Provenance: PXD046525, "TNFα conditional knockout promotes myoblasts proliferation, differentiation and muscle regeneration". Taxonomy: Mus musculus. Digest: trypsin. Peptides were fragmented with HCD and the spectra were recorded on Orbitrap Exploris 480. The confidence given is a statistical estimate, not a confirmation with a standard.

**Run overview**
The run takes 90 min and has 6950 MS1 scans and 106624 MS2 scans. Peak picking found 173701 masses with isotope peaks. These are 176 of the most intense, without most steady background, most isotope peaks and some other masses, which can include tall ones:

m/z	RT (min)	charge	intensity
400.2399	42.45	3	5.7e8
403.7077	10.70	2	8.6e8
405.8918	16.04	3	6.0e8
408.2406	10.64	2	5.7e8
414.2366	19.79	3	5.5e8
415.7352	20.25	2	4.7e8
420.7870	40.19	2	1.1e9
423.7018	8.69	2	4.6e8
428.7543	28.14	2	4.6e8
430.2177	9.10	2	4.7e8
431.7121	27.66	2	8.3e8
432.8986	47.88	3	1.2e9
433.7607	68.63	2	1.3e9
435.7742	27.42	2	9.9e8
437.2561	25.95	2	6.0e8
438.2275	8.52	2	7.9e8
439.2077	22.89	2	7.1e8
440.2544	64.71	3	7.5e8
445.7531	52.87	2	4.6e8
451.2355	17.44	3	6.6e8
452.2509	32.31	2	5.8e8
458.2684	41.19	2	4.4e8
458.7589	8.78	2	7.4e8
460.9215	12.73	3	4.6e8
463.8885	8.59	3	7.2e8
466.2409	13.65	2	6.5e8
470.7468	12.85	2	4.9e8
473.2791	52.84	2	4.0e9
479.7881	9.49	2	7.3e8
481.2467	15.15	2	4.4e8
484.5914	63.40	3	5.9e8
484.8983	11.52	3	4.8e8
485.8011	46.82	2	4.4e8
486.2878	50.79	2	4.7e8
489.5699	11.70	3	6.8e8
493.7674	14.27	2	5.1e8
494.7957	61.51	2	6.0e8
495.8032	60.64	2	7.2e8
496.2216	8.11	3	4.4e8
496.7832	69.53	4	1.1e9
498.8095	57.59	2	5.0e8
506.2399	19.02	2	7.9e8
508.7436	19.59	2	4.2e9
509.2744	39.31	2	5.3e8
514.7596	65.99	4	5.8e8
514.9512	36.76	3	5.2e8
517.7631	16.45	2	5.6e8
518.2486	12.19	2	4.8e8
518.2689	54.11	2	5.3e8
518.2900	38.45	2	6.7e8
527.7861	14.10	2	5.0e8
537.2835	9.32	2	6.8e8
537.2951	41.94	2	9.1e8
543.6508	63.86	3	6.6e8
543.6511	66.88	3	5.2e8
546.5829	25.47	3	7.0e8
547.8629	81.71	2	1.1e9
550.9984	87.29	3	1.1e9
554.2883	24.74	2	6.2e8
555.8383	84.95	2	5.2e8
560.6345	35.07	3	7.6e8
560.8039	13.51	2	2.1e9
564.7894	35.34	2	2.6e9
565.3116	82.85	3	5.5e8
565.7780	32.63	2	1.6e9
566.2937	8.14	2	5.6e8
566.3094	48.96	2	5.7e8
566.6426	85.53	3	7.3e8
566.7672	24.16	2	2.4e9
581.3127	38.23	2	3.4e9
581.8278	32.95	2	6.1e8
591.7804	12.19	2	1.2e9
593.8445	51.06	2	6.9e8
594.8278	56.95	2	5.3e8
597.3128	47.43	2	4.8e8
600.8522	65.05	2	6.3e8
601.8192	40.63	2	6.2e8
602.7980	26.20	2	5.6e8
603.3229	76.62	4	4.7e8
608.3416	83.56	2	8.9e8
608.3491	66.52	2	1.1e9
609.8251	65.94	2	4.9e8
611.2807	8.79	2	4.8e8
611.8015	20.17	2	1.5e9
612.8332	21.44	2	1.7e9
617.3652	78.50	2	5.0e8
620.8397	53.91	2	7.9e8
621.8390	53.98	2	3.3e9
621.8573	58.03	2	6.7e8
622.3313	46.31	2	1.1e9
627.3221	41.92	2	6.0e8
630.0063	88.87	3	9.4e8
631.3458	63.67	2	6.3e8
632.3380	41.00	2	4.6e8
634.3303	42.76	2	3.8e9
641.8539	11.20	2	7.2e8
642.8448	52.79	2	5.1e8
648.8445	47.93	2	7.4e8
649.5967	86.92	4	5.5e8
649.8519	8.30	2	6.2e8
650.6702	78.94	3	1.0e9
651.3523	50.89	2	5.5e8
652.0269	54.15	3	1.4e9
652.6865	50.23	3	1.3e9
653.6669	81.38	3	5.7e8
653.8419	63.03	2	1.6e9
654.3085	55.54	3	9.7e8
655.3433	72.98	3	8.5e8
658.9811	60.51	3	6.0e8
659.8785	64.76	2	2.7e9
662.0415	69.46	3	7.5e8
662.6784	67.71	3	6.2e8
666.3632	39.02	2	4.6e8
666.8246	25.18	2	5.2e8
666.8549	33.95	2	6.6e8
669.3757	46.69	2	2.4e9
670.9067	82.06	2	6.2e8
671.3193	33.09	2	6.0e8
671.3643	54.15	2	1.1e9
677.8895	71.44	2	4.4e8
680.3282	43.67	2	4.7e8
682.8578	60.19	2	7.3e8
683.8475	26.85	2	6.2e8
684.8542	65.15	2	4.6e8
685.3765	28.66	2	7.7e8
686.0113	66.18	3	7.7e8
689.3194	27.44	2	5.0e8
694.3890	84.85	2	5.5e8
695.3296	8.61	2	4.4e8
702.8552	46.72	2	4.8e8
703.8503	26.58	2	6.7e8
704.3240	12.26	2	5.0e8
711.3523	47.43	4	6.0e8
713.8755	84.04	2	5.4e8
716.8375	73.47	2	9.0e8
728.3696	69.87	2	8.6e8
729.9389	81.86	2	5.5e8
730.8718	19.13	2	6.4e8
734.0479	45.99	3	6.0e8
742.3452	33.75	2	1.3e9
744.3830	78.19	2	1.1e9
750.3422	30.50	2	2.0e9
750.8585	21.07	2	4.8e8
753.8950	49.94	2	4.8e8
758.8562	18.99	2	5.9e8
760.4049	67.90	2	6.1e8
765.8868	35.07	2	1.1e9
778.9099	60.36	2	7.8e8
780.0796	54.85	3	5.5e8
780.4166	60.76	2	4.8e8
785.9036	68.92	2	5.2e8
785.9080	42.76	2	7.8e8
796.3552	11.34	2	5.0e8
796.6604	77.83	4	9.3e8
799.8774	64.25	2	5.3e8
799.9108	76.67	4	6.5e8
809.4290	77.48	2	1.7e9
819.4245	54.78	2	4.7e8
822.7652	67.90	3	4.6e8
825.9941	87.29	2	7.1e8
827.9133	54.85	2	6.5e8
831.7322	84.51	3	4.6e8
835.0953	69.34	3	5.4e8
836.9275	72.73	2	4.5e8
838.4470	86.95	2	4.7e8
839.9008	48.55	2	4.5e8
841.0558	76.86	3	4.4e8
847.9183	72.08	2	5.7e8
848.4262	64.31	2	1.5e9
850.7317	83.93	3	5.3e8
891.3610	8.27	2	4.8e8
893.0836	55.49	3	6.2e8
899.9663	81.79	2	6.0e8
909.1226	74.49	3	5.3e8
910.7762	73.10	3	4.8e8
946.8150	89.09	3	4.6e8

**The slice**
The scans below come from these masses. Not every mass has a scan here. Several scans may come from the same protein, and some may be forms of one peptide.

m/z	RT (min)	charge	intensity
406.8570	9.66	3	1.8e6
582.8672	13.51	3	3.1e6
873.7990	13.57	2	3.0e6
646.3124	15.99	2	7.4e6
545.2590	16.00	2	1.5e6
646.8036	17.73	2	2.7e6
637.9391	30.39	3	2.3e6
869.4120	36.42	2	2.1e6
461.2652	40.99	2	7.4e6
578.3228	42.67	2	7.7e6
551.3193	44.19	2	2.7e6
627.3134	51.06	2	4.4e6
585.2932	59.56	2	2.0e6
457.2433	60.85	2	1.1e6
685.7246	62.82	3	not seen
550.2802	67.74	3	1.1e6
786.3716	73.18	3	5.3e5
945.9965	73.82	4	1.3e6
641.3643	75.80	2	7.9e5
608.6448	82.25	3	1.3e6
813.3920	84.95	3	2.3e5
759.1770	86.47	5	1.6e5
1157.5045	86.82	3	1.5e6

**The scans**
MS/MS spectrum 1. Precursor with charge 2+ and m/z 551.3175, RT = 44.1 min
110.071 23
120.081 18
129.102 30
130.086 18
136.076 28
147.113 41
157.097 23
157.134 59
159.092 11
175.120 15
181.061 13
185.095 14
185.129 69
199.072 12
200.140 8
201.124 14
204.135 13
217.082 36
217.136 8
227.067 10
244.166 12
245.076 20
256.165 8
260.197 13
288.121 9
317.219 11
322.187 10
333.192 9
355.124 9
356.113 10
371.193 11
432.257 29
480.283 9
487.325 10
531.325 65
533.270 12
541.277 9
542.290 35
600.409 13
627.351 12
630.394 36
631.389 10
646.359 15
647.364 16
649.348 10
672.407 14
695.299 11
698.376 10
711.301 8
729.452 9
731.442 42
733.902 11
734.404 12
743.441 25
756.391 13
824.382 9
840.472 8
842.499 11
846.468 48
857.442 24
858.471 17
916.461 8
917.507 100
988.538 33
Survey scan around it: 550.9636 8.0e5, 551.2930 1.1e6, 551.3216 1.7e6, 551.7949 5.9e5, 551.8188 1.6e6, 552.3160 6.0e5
Likeliest peptide: LAADTVVSLGR
Probability correct: 0.99
Ions assigned: 917.507 y9 | 185.129 b2 | 531.325 y5 | 157.134 a2 | 846.468 y8 | 731.442 y7 | 217.082 int DT | 630.394 y6 | 988.538 y10 | 432.257 y4 | 175.120 y1 | 201.124 int TV | 199.072 int DT-H2O | 371.193 b4 | 288.121 int ADT | 256.165 b3

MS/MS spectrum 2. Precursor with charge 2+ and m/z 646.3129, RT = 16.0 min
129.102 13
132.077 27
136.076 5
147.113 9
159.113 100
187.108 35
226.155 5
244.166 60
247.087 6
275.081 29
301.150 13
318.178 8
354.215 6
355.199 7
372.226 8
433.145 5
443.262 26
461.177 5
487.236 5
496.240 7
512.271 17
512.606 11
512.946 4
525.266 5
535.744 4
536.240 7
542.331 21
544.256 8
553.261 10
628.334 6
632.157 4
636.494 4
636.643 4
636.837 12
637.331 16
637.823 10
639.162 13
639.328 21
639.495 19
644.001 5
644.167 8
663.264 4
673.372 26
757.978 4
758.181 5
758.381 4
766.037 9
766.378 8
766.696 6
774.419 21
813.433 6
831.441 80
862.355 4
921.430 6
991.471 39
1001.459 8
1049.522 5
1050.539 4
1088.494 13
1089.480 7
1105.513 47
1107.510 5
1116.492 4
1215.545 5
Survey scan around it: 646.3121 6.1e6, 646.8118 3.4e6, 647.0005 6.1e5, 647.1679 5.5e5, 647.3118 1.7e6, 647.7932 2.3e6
Likeliest peptide: SVNC[Carbamidomethyl]GTMVAQPK
Probability correct: 0.99
Ions assigned: 159.113 a2 | 831.441 y8 | 244.166 y2 | 1105.513 y10 | 991.471 y9 | 187.108 b2 | 275.081 int NC[Carbamidomethyl] | 673.372 y6 | 443.262 y4 | 774.419 y7 | 542.331 y5 | 301.150 b3 | 1088.494 y10-NH3 | 129.102 y1-H2O | 553.261 y10^2 | 147.113 y1 | 372.226 y3 | 544.256 y10-H2O^2 | 496.240 y9^2 | 355.199 y3-NH3 | 247.087 int NC[Carbamidomethyl]-CO | 813.433 y8-H2O | 354.215 y3-H2O | 461.177 b4 | 226.155 y2-H2O | 487.236 y9-H2O^2

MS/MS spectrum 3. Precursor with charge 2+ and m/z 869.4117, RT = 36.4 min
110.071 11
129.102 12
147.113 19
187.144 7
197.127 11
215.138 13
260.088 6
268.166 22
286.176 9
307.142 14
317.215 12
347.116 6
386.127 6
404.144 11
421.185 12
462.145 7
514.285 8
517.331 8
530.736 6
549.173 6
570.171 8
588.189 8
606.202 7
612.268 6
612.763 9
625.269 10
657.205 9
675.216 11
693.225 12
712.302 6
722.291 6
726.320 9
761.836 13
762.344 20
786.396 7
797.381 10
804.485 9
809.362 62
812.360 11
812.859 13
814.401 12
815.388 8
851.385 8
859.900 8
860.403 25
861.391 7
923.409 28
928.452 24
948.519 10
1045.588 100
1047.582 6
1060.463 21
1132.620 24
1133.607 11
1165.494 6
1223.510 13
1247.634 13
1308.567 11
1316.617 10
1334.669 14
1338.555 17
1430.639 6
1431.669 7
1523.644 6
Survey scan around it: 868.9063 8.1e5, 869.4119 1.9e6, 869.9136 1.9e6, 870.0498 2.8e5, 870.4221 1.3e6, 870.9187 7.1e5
Likeliest peptide: GSSGDSDSPGSSSLSLAVK
Probability correct: 0.99
Ions assigned: 1045.588 y11 | 860.403 parent-H2O^2 | 1132.620 y12 | 147.113 y1 | 1334.669 y14 | 1247.634 y13 | 693.225 b8 | 317.215 y3 | 129.102 y1-H2O | 675.216 b8-H2O | 404.144 b5 | 797.381 y17^2 | 948.519 y10 | 804.485 y8 | 514.285 y11-H2O^2 | 517.331 y5 | 588.189 b7-H2O | 1431.669 y15-H2O | 606.202 b7 | 347.116 int SSGD | 260.088 int SGD | 386.127 b5-H2O
Likely interfering peptide: LTALDYHNPSGFNC[Carbamidomethyl]K, 2+, precursor 868.91. Ions: 215.138 b2 | 286.176 b3 | 307.142 y2 | 421.185 y3 | 712.302 y6 | 809.362 y7 | 814.401 b7 | 928.452 b8 | 1060.463 y9 | 1316.617 b12 | 1338.555 y11

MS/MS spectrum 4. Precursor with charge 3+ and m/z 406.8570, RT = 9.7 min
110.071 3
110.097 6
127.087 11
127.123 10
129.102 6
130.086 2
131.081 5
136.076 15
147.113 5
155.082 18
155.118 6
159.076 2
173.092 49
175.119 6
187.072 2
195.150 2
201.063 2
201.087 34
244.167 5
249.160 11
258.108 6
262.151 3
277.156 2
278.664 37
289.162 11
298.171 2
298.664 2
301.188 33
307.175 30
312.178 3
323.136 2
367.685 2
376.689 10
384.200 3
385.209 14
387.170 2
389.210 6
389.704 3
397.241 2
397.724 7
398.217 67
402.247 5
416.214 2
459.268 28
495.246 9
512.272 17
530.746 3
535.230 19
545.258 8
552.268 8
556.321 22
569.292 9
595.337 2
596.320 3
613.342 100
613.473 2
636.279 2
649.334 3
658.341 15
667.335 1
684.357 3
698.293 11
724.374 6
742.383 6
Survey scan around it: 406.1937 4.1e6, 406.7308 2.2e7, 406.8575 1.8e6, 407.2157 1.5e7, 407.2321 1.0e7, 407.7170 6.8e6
Likeliest peptide: SASSLHVC[Carbamidomethyl]DSR
Probability correct: 0.90
Ions assigned: 175.119 y1 | 131.081 a2 | 262.151 y2 | 110.071 immonium H | 530.746 y9^2 | 636.279 y5 | 159.076 b2 | 387.170 y6^2
Likely interfering peptide: AEGPGLNR, 2+, precursor 407.22. Ions: 201.087 b2 | 258.108 b3 | 289.162 y2 | 402.247 y3 | 459.268 y4 | 556.321 y5 | 613.342 y6 | 742.383 y7

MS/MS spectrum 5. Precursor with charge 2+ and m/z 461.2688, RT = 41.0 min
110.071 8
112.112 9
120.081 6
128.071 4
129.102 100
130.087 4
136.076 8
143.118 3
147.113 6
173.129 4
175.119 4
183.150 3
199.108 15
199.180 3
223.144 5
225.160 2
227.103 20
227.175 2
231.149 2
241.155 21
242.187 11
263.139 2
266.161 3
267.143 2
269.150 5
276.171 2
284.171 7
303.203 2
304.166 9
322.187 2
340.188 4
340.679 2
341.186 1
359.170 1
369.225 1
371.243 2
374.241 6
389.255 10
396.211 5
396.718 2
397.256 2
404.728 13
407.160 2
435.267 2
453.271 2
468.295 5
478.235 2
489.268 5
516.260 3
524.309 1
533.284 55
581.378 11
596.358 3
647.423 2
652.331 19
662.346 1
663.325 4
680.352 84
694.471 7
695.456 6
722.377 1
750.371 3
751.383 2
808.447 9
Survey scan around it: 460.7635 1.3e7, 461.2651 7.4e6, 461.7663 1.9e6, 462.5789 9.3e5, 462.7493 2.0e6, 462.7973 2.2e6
Likeliest peptide: IKFPNFR
Probability correct: 0.98
Ions assigned: 680.352 y5 | 533.284 y4 | 404.728 y6^2 | 242.187 b2 | 389.255 b3 | 808.447 y6 | 120.081 immonium F | 468.295 b4-H2O | 396.211 y6-NH3^2 | 663.325 y5-NH3 | 175.119 y1 | 516.260 y4-NH3 | 267.143 y4^2 | 322.187 y2 | 371.243 b3-H2O | 225.160 b2-NH3 | 340.679 y5^2 | 359.170 int FPN

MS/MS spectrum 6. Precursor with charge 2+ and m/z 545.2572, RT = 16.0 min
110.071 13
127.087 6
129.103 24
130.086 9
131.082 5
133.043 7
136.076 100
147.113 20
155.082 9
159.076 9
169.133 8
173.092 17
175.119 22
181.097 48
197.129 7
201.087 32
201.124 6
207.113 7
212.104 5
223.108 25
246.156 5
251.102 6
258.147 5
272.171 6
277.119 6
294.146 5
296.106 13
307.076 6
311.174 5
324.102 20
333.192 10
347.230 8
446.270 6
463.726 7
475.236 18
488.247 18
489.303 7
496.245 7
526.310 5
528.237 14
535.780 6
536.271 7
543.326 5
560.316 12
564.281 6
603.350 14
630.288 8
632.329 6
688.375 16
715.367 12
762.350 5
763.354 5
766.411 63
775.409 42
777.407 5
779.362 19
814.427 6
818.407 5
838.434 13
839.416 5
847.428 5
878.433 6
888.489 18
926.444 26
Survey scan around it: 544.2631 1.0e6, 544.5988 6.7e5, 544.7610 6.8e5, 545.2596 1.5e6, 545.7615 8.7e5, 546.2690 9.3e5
Likeliest peptide: YC[Carbamidomethyl]YNAATVK
Probability correct: 0.99
Ions assigned: 136.076 immonium Y | 766.411 y7 | 926.444 y8 | 129.103 y1-H2O | 324.102 b2 | 147.113 y1 | 603.350 y6 | 296.106 a2 | 130.086 y1-NH3 | 347.230 y3 | 463.726 y8^2 | 489.303 y5 | 133.043 immonium C(cam) | 201.124 y4-NH3^2

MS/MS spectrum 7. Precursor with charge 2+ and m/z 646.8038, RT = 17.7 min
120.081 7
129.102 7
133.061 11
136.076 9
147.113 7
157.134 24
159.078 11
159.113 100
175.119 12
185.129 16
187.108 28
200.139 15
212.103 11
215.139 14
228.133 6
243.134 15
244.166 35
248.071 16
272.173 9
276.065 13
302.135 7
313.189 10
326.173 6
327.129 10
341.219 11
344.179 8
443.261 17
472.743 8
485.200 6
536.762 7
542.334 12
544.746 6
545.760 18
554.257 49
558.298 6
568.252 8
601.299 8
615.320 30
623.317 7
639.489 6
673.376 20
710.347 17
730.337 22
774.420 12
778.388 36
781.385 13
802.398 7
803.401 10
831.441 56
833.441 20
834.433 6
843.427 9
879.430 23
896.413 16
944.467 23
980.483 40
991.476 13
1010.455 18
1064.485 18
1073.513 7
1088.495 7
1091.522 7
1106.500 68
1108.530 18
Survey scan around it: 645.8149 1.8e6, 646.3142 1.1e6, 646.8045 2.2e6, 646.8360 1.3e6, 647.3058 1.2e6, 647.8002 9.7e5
Against scan 2, this peptide measures about 0.98 Da heavier. Recurring here: scan 2's y1, y2, y4, y5, y6, y7, y8 and y9. Shifted by that mass: that scan's b3 to 302.135, y10 to 1106.500.
Likeliest peptide: SVN[Deamidated]C[Carbamidomethyl]GTMVAQPK
Probability correct: 0.99
Ions assigned: 159.113 a2 | 1106.500 y10 | 831.441 y8 | 244.166 y2 | 187.108 b2 | 673.376 y6 | 443.261 y4 | 991.476 y9 | 542.334 y5 | 774.420 y7 | 302.135 b3 | 129.102 y1-H2O | 1088.495 y10-H2O | 147.113 y1 | 544.746 y10-H2O^2

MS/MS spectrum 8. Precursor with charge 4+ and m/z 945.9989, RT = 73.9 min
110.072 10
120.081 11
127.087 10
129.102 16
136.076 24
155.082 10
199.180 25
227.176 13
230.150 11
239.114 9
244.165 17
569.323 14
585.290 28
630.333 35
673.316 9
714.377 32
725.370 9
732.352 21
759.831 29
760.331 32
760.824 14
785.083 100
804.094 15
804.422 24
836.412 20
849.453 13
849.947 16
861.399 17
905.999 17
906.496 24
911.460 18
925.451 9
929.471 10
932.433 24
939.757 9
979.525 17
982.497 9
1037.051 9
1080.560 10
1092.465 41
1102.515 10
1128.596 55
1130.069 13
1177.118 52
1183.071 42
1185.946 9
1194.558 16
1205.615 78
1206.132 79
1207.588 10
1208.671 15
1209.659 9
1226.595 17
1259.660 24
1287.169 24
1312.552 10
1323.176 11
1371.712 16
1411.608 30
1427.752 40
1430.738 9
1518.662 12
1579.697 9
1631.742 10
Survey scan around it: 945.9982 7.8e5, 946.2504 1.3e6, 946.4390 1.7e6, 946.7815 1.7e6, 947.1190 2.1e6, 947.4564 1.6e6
Likeliest peptide: LITKPQNLNDAYGPPSNFLEIDVSNPQTVGVGR[Methyl]GR
Probability correct: 0.30
Ions assigned: 785.083 y22^3 | 1205.615 y23^2 | 1128.596 y21^2 | 1177.118 y22^2 | 199.180 a2 | 136.076 immonium Y | 906.496 y17^2 iso1 | 804.422 y23^3 iso1 | 1287.169 y24^2 | 905.999 y17^2 | 979.525 y18^2 | 849.947 y16^2 iso1 | 1371.712 b12 | 804.094 y23^3 | 1208.671 b11 | 569.323 b10^2 | 849.453 y16^2 | 227.176 b2 | 120.081 immonium F

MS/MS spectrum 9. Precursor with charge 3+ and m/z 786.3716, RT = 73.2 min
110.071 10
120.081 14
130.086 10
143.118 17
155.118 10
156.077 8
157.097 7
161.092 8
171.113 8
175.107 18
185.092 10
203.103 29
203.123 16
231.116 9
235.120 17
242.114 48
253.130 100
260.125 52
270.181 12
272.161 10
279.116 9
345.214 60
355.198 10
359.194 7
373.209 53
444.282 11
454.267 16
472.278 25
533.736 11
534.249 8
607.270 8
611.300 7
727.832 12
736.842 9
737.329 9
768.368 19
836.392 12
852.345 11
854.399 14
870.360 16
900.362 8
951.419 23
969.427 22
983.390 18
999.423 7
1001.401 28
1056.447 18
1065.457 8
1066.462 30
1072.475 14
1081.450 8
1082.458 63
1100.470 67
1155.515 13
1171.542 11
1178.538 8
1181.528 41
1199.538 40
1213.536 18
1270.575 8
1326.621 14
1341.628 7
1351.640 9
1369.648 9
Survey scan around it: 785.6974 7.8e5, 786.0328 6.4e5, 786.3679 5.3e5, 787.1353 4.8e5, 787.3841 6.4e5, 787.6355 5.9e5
Likeliest peptide: TSGTVEDDLIIFPDDC[Carbamidomethyl]EFKR
Probability correct: 0.90
Ions assigned: 1066.462 y8 | 1213.536 y9 | 120.081 immonium F | 1326.621 y10 | 533.736 y8^2 | 161.092 a2 | 607.270 y9^2

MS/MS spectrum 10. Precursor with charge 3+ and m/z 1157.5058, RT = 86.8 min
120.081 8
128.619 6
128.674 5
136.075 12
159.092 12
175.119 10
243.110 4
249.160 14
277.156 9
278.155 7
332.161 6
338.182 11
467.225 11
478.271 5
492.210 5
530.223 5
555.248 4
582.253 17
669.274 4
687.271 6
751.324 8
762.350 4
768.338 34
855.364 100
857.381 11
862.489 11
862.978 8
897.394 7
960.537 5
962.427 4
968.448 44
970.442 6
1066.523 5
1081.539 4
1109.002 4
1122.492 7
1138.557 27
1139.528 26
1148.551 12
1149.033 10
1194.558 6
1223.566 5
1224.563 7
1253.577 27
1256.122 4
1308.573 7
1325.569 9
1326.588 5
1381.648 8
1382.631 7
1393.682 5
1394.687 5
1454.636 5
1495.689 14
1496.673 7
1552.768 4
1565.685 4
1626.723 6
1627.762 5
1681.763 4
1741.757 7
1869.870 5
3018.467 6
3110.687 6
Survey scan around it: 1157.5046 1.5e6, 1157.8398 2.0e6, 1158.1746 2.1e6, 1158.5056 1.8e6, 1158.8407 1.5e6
Likeliest peptide: YIYDNVENQWQEFDMNQDGLISWDEYR
Probability correct: 0.99
Ions assigned: 855.364 y6 | 968.448 y7 | 768.338 y5 | 1138.557 y9 | 1253.577 y10 | 582.253 y4 | 249.160 a2 | 1495.689 y12 | 136.075 immonium Y | 159.092 immonium W | 467.225 y3 | 338.182 y2 | 175.119 y1 | 277.156 b2 | 1325.569 b10 | 1381.648 y11 | 120.081 immonium F | 751.324 b6-NH3 | 1122.492 b9-NH3 | 1308.573 b10-NH3 | 1741.757 y14 | 897.394 b7 | 1626.723 y13 | 492.210 int YDNV | 243.110 int NQ | 1081.539 y8 | 555.248 b4 | 1565.685 b12-NH3

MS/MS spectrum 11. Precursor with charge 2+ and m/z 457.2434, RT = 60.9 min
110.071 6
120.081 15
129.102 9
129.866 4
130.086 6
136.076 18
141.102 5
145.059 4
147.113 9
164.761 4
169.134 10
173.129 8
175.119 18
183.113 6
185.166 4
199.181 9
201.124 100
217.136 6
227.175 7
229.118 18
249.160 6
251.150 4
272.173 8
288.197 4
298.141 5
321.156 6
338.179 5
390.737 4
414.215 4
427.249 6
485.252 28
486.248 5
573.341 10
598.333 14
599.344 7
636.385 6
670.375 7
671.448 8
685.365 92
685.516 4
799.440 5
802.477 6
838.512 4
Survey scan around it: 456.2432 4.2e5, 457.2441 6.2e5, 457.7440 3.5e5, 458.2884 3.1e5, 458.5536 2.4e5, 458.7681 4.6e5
Likeliest peptide: DLSIFYR
Probability correct: 0.98
Ions assigned: 201.124 a2 | 685.365 y5 | 485.252 y3 | 229.118 b2 | 175.119 y1 | 136.076 immonium Y | 120.081 immonium F | 598.333 y4 | 321.156 y2-NH3 | 298.141 b3-H2O | 338.179 y2

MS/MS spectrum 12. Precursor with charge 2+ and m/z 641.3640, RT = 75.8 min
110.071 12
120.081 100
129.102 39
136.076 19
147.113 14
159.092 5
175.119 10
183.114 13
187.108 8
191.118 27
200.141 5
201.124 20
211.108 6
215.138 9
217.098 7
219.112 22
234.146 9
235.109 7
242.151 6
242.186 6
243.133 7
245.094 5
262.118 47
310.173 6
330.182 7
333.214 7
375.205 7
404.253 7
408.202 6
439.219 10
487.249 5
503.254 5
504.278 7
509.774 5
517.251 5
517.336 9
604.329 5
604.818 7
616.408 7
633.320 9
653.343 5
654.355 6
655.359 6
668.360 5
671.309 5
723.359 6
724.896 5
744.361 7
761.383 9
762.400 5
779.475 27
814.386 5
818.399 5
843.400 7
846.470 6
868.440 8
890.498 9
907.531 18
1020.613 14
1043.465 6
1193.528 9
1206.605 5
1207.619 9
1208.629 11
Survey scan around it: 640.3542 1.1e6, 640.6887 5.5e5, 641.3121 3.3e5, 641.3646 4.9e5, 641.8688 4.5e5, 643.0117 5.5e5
Likeliest peptide: FNIQYVLAVSK
Probability correct: 0.99
Ions assigned: 120.081 immonium F | 262.118 b2 | 129.102 y1-H2O | 779.475 y7 | 136.076 immonium Y | 907.531 y8 | 147.113 y1 | 1020.613 y9 | 234.146 y2 | 517.336 y5 | 890.498 y8-NH3 | 187.108 int VS | 616.408 y6 | 404.253 y4 | 333.214 y3 | 375.205 b3 | 242.151 int IQ | 245.094 b2-NH3

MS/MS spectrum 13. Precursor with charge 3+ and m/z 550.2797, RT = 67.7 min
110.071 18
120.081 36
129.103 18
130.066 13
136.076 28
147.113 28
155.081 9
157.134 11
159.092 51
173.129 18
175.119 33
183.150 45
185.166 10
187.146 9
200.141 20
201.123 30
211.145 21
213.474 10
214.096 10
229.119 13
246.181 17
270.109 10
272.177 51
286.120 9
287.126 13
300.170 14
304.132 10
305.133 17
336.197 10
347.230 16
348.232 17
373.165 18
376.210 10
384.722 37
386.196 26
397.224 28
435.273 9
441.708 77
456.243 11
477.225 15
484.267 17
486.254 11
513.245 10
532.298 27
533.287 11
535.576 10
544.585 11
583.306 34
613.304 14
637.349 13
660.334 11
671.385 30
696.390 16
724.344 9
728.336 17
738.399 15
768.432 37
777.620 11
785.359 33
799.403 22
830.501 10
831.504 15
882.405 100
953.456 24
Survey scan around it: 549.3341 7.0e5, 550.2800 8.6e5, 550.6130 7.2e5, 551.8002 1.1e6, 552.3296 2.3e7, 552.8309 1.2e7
Likeliest peptide: PLWWIAPGDETAHR
Probability correct: 0.99
Ions assigned: 882.405 y8 | 441.708 y8^2 | 272.177 int LW-CO | 159.092 immonium W | 183.150 a2 | 583.306 b4 | 785.359 y7 | 175.119 y1 | 397.224 b3 | 953.456 y9 | 211.145 b2 | 110.071 immonium H | 373.165 int WW | 484.267 y4 | 728.336 y6 | 696.390 b5 | 477.225 y9^2 | 300.170 int LW | 613.304 y5 | 486.254 int LWW | 270.109 int PGD | 155.081 int PG

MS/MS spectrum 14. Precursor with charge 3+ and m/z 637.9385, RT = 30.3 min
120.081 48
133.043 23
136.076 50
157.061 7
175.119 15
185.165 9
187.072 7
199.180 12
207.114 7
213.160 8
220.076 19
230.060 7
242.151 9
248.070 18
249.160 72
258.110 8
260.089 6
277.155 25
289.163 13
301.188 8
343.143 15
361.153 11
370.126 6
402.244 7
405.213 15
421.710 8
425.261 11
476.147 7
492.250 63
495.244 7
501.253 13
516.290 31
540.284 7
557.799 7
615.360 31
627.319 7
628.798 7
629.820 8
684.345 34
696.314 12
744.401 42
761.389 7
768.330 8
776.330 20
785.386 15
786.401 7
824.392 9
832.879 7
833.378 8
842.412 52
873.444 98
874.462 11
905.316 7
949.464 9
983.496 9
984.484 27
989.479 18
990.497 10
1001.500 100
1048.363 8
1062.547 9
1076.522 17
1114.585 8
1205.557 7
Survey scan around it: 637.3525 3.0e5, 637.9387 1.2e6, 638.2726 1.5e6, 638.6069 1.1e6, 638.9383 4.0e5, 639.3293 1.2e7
Likeliest peptide: C[Carbamidomethyl]SLC[Carbamidomethyl]GEESFGTGSDHLR
Probability correct: 0.99
Ions assigned: 842.412 y8 | 120.081 immonium F | 684.345 y6 | 133.043 a1 | 776.330 y14^2 | 220.076 a2 | 248.070 b2 | 989.479 y9 | 1076.522 y10 | 175.119 y1 | 343.143 b3-H2O | 785.386 y7 | 696.314 y13^2 | 425.261 y3 | 361.153 b3 | 824.392 y8-H2O | 421.710 y8^2 | 833.378 y15^2 iso1 | 905.316 b8-H2O | 627.319 y5 | 230.060 b2-H2O | 1205.557 y11 | 495.244 y9^2 | 476.147 int C[Carbamidomethyl]GEE | 832.879 y15^2 | 540.284 y4 | 260.089 int GSD

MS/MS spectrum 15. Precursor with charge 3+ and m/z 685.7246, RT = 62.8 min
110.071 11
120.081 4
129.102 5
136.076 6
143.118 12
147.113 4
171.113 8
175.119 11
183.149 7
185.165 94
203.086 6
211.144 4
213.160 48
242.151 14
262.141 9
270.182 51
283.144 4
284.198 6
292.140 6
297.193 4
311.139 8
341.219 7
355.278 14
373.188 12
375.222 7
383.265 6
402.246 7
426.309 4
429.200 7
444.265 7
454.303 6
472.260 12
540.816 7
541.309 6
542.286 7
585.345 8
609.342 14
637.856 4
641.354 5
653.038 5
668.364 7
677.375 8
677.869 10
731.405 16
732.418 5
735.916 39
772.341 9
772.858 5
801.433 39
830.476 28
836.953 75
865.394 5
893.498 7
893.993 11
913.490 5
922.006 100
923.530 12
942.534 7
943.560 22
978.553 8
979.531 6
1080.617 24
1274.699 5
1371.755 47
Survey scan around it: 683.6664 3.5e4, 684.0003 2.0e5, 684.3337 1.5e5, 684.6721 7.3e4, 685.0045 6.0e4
Likeliest peptide: VLGLAMVPGHHIVSIEVQR
Probability correct: 0.99
Ions assigned: 922.006 y17^2 | 185.165 a2 | 836.953 y15^2 | 270.182 b3 | 213.160 b2 | 1371.755 y12 | 735.916 y13^2 | 801.433 y14^2 | 830.476 y7 | 1080.617 y9 | 943.560 y8 | 731.405 y6 | 242.151 int GLA | 609.342 y10^2 | 373.188 int GLAM | 143.118 int LG-CO | 893.993 y16^2 iso1 | 110.071 immonium H | 175.119 y1 | 677.869 y12-NH3^2 | 978.553 y18^2 | 171.113 int LG | 677.375 y12-H2O^2 | 585.345 b6 | 540.816 y9^2 | 893.498 y16^2 | 542.286 int PGHHI | 402.246 y3 | 429.200 int PGHH | 203.086 int AM | 284.198 int LGL | 292.140 int PGH | 383.265 b4 | 454.303 b5 | 1274.699 y11 | 913.490 y17-NH3^2 | 641.354 int PGHHIV | 637.856 y11^2 | 426.309 a5

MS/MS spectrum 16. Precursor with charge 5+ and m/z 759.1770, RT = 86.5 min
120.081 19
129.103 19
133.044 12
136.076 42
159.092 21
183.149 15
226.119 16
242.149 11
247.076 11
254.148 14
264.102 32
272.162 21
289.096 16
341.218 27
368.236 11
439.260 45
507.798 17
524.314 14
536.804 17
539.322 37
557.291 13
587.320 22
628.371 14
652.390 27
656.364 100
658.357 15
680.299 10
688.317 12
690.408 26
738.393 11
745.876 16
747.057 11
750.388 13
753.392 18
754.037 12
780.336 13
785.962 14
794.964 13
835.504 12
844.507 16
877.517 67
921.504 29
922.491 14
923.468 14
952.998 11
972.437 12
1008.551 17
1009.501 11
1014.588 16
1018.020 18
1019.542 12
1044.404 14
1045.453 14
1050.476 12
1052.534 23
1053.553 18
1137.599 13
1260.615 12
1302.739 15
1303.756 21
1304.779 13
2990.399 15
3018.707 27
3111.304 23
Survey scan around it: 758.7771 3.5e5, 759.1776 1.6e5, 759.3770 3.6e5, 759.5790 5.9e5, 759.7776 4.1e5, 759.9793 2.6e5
Likeliest peptide: KAEEVVPPAMYQFSQYVC[Carbamidomethyl]QQTGLEMPQLPTPPK
Probability correct: 0.90
Ions assigned: 656.364 b6 | 877.517 y8 | 439.260 y8^2 | 136.076 immonium Y | 539.322 y5 | 921.504 b9 | 652.390 y6 | 341.218 y3 | 1052.534 b10 | 272.162 int TGL | 120.081 immonium F | 129.103 y1-H2O | 1008.551 y9 | 745.876 b13^2 | 254.148 int TGL-H2O | 628.371 a6 | 557.291 b5 | 1137.599 y10 | 133.044 immonium C(cam) | 688.317 int PPAMYQ

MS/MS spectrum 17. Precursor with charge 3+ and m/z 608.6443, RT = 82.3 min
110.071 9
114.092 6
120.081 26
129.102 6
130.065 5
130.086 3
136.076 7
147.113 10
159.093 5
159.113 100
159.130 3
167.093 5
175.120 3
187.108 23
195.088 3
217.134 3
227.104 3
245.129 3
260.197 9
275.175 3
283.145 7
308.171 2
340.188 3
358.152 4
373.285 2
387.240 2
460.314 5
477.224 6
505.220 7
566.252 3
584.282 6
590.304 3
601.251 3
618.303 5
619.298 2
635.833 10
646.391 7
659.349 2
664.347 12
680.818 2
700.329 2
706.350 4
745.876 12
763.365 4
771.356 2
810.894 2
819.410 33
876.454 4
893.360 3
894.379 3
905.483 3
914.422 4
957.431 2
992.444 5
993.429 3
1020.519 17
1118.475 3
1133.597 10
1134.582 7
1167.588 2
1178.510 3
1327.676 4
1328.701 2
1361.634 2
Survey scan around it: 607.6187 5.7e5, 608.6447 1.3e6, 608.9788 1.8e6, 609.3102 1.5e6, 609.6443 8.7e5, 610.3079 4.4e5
Likeliest peptide: SVFYGHIDC[Carbamidomethyl]VWSLLK
Probability correct: 0.99
Ions assigned: 159.113 a2 | 819.410 y13^2 | 120.081 immonium F | 187.108 b2 | 1020.519 y8 | 745.876 y12^2 | 664.347 y11^2 | 147.113 y1 | 635.833 y10^2 | 1133.597 y9 | 110.071 immonium H | 260.197 y2 | 505.220 int FYGH | 136.076 immonium Y | 646.391 y5 | 129.102 y1-H2O | 460.314 y4 | 167.093 int GH-CO | 159.093 immonium W | 1327.676 y11 | 358.152 int YGH | 905.483 y7 | 195.088 int GH | 130.086 y1-NH3 | 810.894 y13-NH3^2 | 373.285 y3 | 308.171 int GHI

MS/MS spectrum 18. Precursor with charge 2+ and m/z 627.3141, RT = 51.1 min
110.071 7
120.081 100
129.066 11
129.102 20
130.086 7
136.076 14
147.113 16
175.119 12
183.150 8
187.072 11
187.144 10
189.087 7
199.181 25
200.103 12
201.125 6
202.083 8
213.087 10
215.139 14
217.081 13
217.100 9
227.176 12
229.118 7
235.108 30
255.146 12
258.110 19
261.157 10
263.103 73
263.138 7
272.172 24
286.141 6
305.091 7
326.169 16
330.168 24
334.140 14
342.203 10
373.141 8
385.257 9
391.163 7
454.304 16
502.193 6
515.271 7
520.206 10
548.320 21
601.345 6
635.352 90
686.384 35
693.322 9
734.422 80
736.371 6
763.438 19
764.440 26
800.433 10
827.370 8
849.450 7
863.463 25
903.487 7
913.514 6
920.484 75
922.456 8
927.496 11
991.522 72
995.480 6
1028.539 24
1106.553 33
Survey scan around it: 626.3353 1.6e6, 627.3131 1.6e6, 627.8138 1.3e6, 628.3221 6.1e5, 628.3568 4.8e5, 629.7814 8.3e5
Likeliest peptide: FDAGEVSYLPR
Probability correct: 0.99
Ions assigned: 120.081 immonium F | 635.352 y5 | 734.422 y6 | 920.484 y8 | 263.103 b2 | 991.522 y9 | 1106.553 y10 | 235.108 a2 | 863.463 y7 | 272.172 y2 | 548.320 y4 | 258.110 int AGE | 334.140 b3 | 136.076 immonium Y | 255.146 y2-NH3 | 175.119 y1 | 129.066 int AG | 187.072 int DA | 520.206 b5 | 385.257 y3 | 229.118 int EV | 391.163 b4 | 201.125 int EV-CO | 286.141 int GEV | 502.193 b5-H2O

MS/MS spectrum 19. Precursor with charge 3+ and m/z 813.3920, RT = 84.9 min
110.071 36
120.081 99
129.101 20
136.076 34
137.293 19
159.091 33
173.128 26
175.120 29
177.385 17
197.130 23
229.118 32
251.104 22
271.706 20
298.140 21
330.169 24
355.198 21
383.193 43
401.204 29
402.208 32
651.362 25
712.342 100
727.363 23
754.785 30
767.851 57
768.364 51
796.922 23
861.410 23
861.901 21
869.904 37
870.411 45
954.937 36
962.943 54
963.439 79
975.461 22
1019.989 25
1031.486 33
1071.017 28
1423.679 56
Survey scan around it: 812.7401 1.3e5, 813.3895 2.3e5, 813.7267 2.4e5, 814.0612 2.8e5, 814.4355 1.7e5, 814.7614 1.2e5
Likeliest peptide: IDTAIWWEPTGHTFFFQADR
Probability correct: 0.90
Ions assigned: 712.342 y12^2 | 120.081 immonium F | 963.439 y15^2 iso1 | 767.851 y13-H2O^2 | 1423.679 y12 | 962.943 y15^2 | 870.411 y14^2 iso1 | 383.193 b4-H2O | 869.904 y14^2 | 110.071 immonium H | 159.091 immonium W | 1031.486 y8 | 229.118 b2 | 401.204 b4 | 175.120 y1 | 330.169 b3 | 975.461 b16^2

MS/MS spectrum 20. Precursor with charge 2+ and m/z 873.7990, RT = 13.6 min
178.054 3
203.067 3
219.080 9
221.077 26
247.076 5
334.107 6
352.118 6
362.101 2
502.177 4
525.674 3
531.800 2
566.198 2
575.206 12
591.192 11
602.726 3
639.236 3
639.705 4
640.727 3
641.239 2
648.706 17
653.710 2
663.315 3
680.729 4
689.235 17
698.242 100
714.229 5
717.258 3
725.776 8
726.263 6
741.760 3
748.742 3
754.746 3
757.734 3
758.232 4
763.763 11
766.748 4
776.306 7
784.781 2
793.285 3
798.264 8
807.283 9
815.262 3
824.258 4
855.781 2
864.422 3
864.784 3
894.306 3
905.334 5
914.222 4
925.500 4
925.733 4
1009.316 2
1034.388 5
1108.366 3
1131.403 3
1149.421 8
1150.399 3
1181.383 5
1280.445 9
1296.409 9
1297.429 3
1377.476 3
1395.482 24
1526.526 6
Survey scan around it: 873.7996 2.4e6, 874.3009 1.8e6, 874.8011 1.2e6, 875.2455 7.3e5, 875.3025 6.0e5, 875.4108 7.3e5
Likeliest peptide: VN[Deamidated]GDDHHEEDMDMSD
Probability correct: 0.98
Ions assigned: 698.242 b12^2 | 221.077 y2 | 1395.482 b12 | 689.235 b12-H2O^2 | 575.206 b10^2 | 763.763 b13^2 | 807.283 b14^2 | 1280.445 b11 | 219.080 int MS | 798.264 b14-H2O^2 | 1149.421 b10 | 776.306 b7 | 352.118 y3 | 1526.526 b13 | 334.107 y3-H2O | 247.076 int DM | 1034.388 b9 | 905.334 b8 | 824.258 y14^2 | 502.177 b5 | 680.729 y11^2 | 758.232 y13-H2O^2 iso1 | 766.748 y13^2 | 864.784 parent-H2O^2 | 1131.403 b10-H2O | 754.746 b13-H2O^2 | 1377.476 b12-H2O | 203.067 y2-H2O | 757.734 y13-H2O^2 | 639.236 b6 | 640.727 b11^2 | 1108.366 y9 | 815.262 y14-H2O^2 | 362.101 int DMD | 566.198 b10-H2O^2

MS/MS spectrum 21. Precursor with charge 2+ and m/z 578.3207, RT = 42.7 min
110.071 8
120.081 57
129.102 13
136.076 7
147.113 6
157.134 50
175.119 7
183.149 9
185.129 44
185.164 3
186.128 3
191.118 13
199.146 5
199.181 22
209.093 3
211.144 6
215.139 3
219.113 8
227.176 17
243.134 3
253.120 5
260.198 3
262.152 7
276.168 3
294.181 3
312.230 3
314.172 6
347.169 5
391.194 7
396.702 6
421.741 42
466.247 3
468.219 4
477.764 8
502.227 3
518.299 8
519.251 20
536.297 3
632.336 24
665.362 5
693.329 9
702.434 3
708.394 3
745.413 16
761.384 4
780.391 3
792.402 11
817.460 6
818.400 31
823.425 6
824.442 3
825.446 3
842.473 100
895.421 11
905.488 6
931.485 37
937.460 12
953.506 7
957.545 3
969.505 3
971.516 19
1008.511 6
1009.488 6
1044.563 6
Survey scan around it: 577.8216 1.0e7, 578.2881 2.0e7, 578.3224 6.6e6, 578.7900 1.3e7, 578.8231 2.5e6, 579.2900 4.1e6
Likeliest peptide: ALEPLLQESR
Probability correct: 0.99
Ions assigned: 842.473 y7 | 157.134 a2 | 185.129 b2 | 421.741 y7^2 | 632.336 y5 | 199.181 int LL-CO | 519.251 y4 | 971.516 y8 | 227.176 int LL | 183.149 int PL-CO | 262.152 y2 | 175.119 y1 | 953.506 y8-H2O | 391.194 y3 | 211.144 int PL | 314.172 b3 | 243.134 int LE | 215.139 int LE-CO | 825.446 y7-NH3 | 502.227 y4-NH3

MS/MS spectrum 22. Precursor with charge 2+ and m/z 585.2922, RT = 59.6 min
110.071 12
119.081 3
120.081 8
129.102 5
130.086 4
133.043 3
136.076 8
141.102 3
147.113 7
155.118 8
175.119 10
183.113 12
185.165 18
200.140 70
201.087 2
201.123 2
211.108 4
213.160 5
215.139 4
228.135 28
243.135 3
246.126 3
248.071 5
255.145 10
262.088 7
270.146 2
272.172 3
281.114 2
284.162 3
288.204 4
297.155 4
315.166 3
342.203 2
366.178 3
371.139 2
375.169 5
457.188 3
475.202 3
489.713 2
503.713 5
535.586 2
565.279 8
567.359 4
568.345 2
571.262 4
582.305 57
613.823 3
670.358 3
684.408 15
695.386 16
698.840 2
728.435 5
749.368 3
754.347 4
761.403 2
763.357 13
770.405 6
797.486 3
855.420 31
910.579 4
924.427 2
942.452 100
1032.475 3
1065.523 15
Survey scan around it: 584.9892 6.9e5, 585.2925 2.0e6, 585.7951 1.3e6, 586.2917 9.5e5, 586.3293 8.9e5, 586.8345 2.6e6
Likeliest peptide: NLSC[Carbamidomethyl]IPYFR
Probability correct: 0.99
Ions assigned: 942.452 y7 | 200.140 a2 | 582.305 y4 | 855.420 y6 | 228.135 b2 | 695.386 y5 | 183.113 int LS-H2O | 175.119 y1 | 120.081 immonium F | 565.279 y4-NH3 | 136.076 immonium Y | 248.071 int SC[Carbamidomethyl] | 571.262 b5-NH3 | 297.155 b3-H2O | 211.108 b2-NH3 | 133.043 immonium C(cam) | 475.202 b4 | 315.166 b3 | 457.188 b4-H2O | 201.123 int LS

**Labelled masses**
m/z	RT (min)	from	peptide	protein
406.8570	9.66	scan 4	SASSLHVC[Carbamidomethyl]DSR	Srsf11
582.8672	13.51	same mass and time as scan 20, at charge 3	VN[Deamidated]GDDHHEEDMDMSD	Srsf11
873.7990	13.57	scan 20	VN[Deamidated]GDDHHEEDMDMSD	Srsf11
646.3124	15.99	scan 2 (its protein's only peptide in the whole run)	SVNC[Carbamidomethyl]GTMVAQPK	Septin7 (rests on one peptide)
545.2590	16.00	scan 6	YC[Carbamidomethyl]YNAATVK	Ibtk
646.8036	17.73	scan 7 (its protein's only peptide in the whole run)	SVN[Deamidated]C[Carbamidomethyl]GTMVAQPK	Septin7 (rests on one peptide)
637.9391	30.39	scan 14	C[Carbamidomethyl]SLC[Carbamidomethyl]GEESFGTGSDHLR	Pgm5
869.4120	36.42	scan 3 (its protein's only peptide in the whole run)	GSSGDSDSPGSSSLSLAVK	Sh3pxd2a (rests on one peptide)
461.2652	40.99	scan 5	IKFPNFR	Micos13
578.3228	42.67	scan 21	ALEPLLQESR	Ptx3
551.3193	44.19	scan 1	LAADTVVSLGR	Ptx3
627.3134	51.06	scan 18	FDAGEVSYLPR	Myorg
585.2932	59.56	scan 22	NLSC[Carbamidomethyl]IPYFR	Pgm5
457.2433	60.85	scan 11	DLSIFYR	Ibtk
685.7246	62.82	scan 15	VLGLAMVPGHHIVSIEVQR	Naa38
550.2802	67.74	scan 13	PLWWIAPGDETAHR	Myorg
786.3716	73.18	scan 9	TSGTVEDDLIIFPDDC[Carbamidomethyl]EFKR	Adrm1
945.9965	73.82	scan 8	LITKPQNLNDAYGPPSNFLEIDVSNPQTVGVGR[Methyl]GR (only a guess)	Snx3, if the peptide is right
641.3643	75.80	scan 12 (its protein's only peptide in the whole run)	FNIQYVLAVSK	Pwp2 (rests on one peptide)
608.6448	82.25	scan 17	SVFYGHIDC[Carbamidomethyl]VWSLLK	Ibtk
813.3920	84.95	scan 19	IDTAIWWEPTGHTFFFQADR	Mmp15
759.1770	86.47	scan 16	KAEEVVPPAMYQFSQYVC[Carbamidomethyl]QQTGLEMPQLPTPPK	Micos13
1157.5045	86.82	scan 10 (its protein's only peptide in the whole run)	YIYDNVENQWQEFDMNQDGLISWDEYR	Calu (rests on one peptide)

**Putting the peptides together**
- Scans 1 and 21: 2 peptides of Pentraxin-related protein PTX3 (Ptx3, P48759). These scans cover residues 116-125 and 256-266 of its 381 residues.
- Scans 4 and 20: 2 peptides of Serine and arginine-rich splicing factor 11 (Srsf11, F6RDI8). These scans cover residues 348-358 and 486-500 of its 500 residues.
- Scans 5 and 16: 2 peptides of MICOS complex subunit MIC13 (Micos13, Q8R404). These scans cover residues 43-82 of its 119 residues.
- Scans 6, 11 and 17: 3 peptides of Inhibitor of Bruton tyrosine kinase (Ibtk, Q6ZPR6). These scans cover residues 40-48, 93-107 and 923-929 of its 1352 residues.
- Scans 13 and 18: 2 peptides of Myogenesis-regulating glycosidase (Myorg, Q69ZQ1). These scans cover residues 461-471 and 638-651 of its 716 residues.
- Scans 14 and 22: 2 peptides of Phosphoglucomutase-like protein 5 (Pgm5, Q8BZF8). These scans cover residues 321-329 and 376-392 of its 567 residues.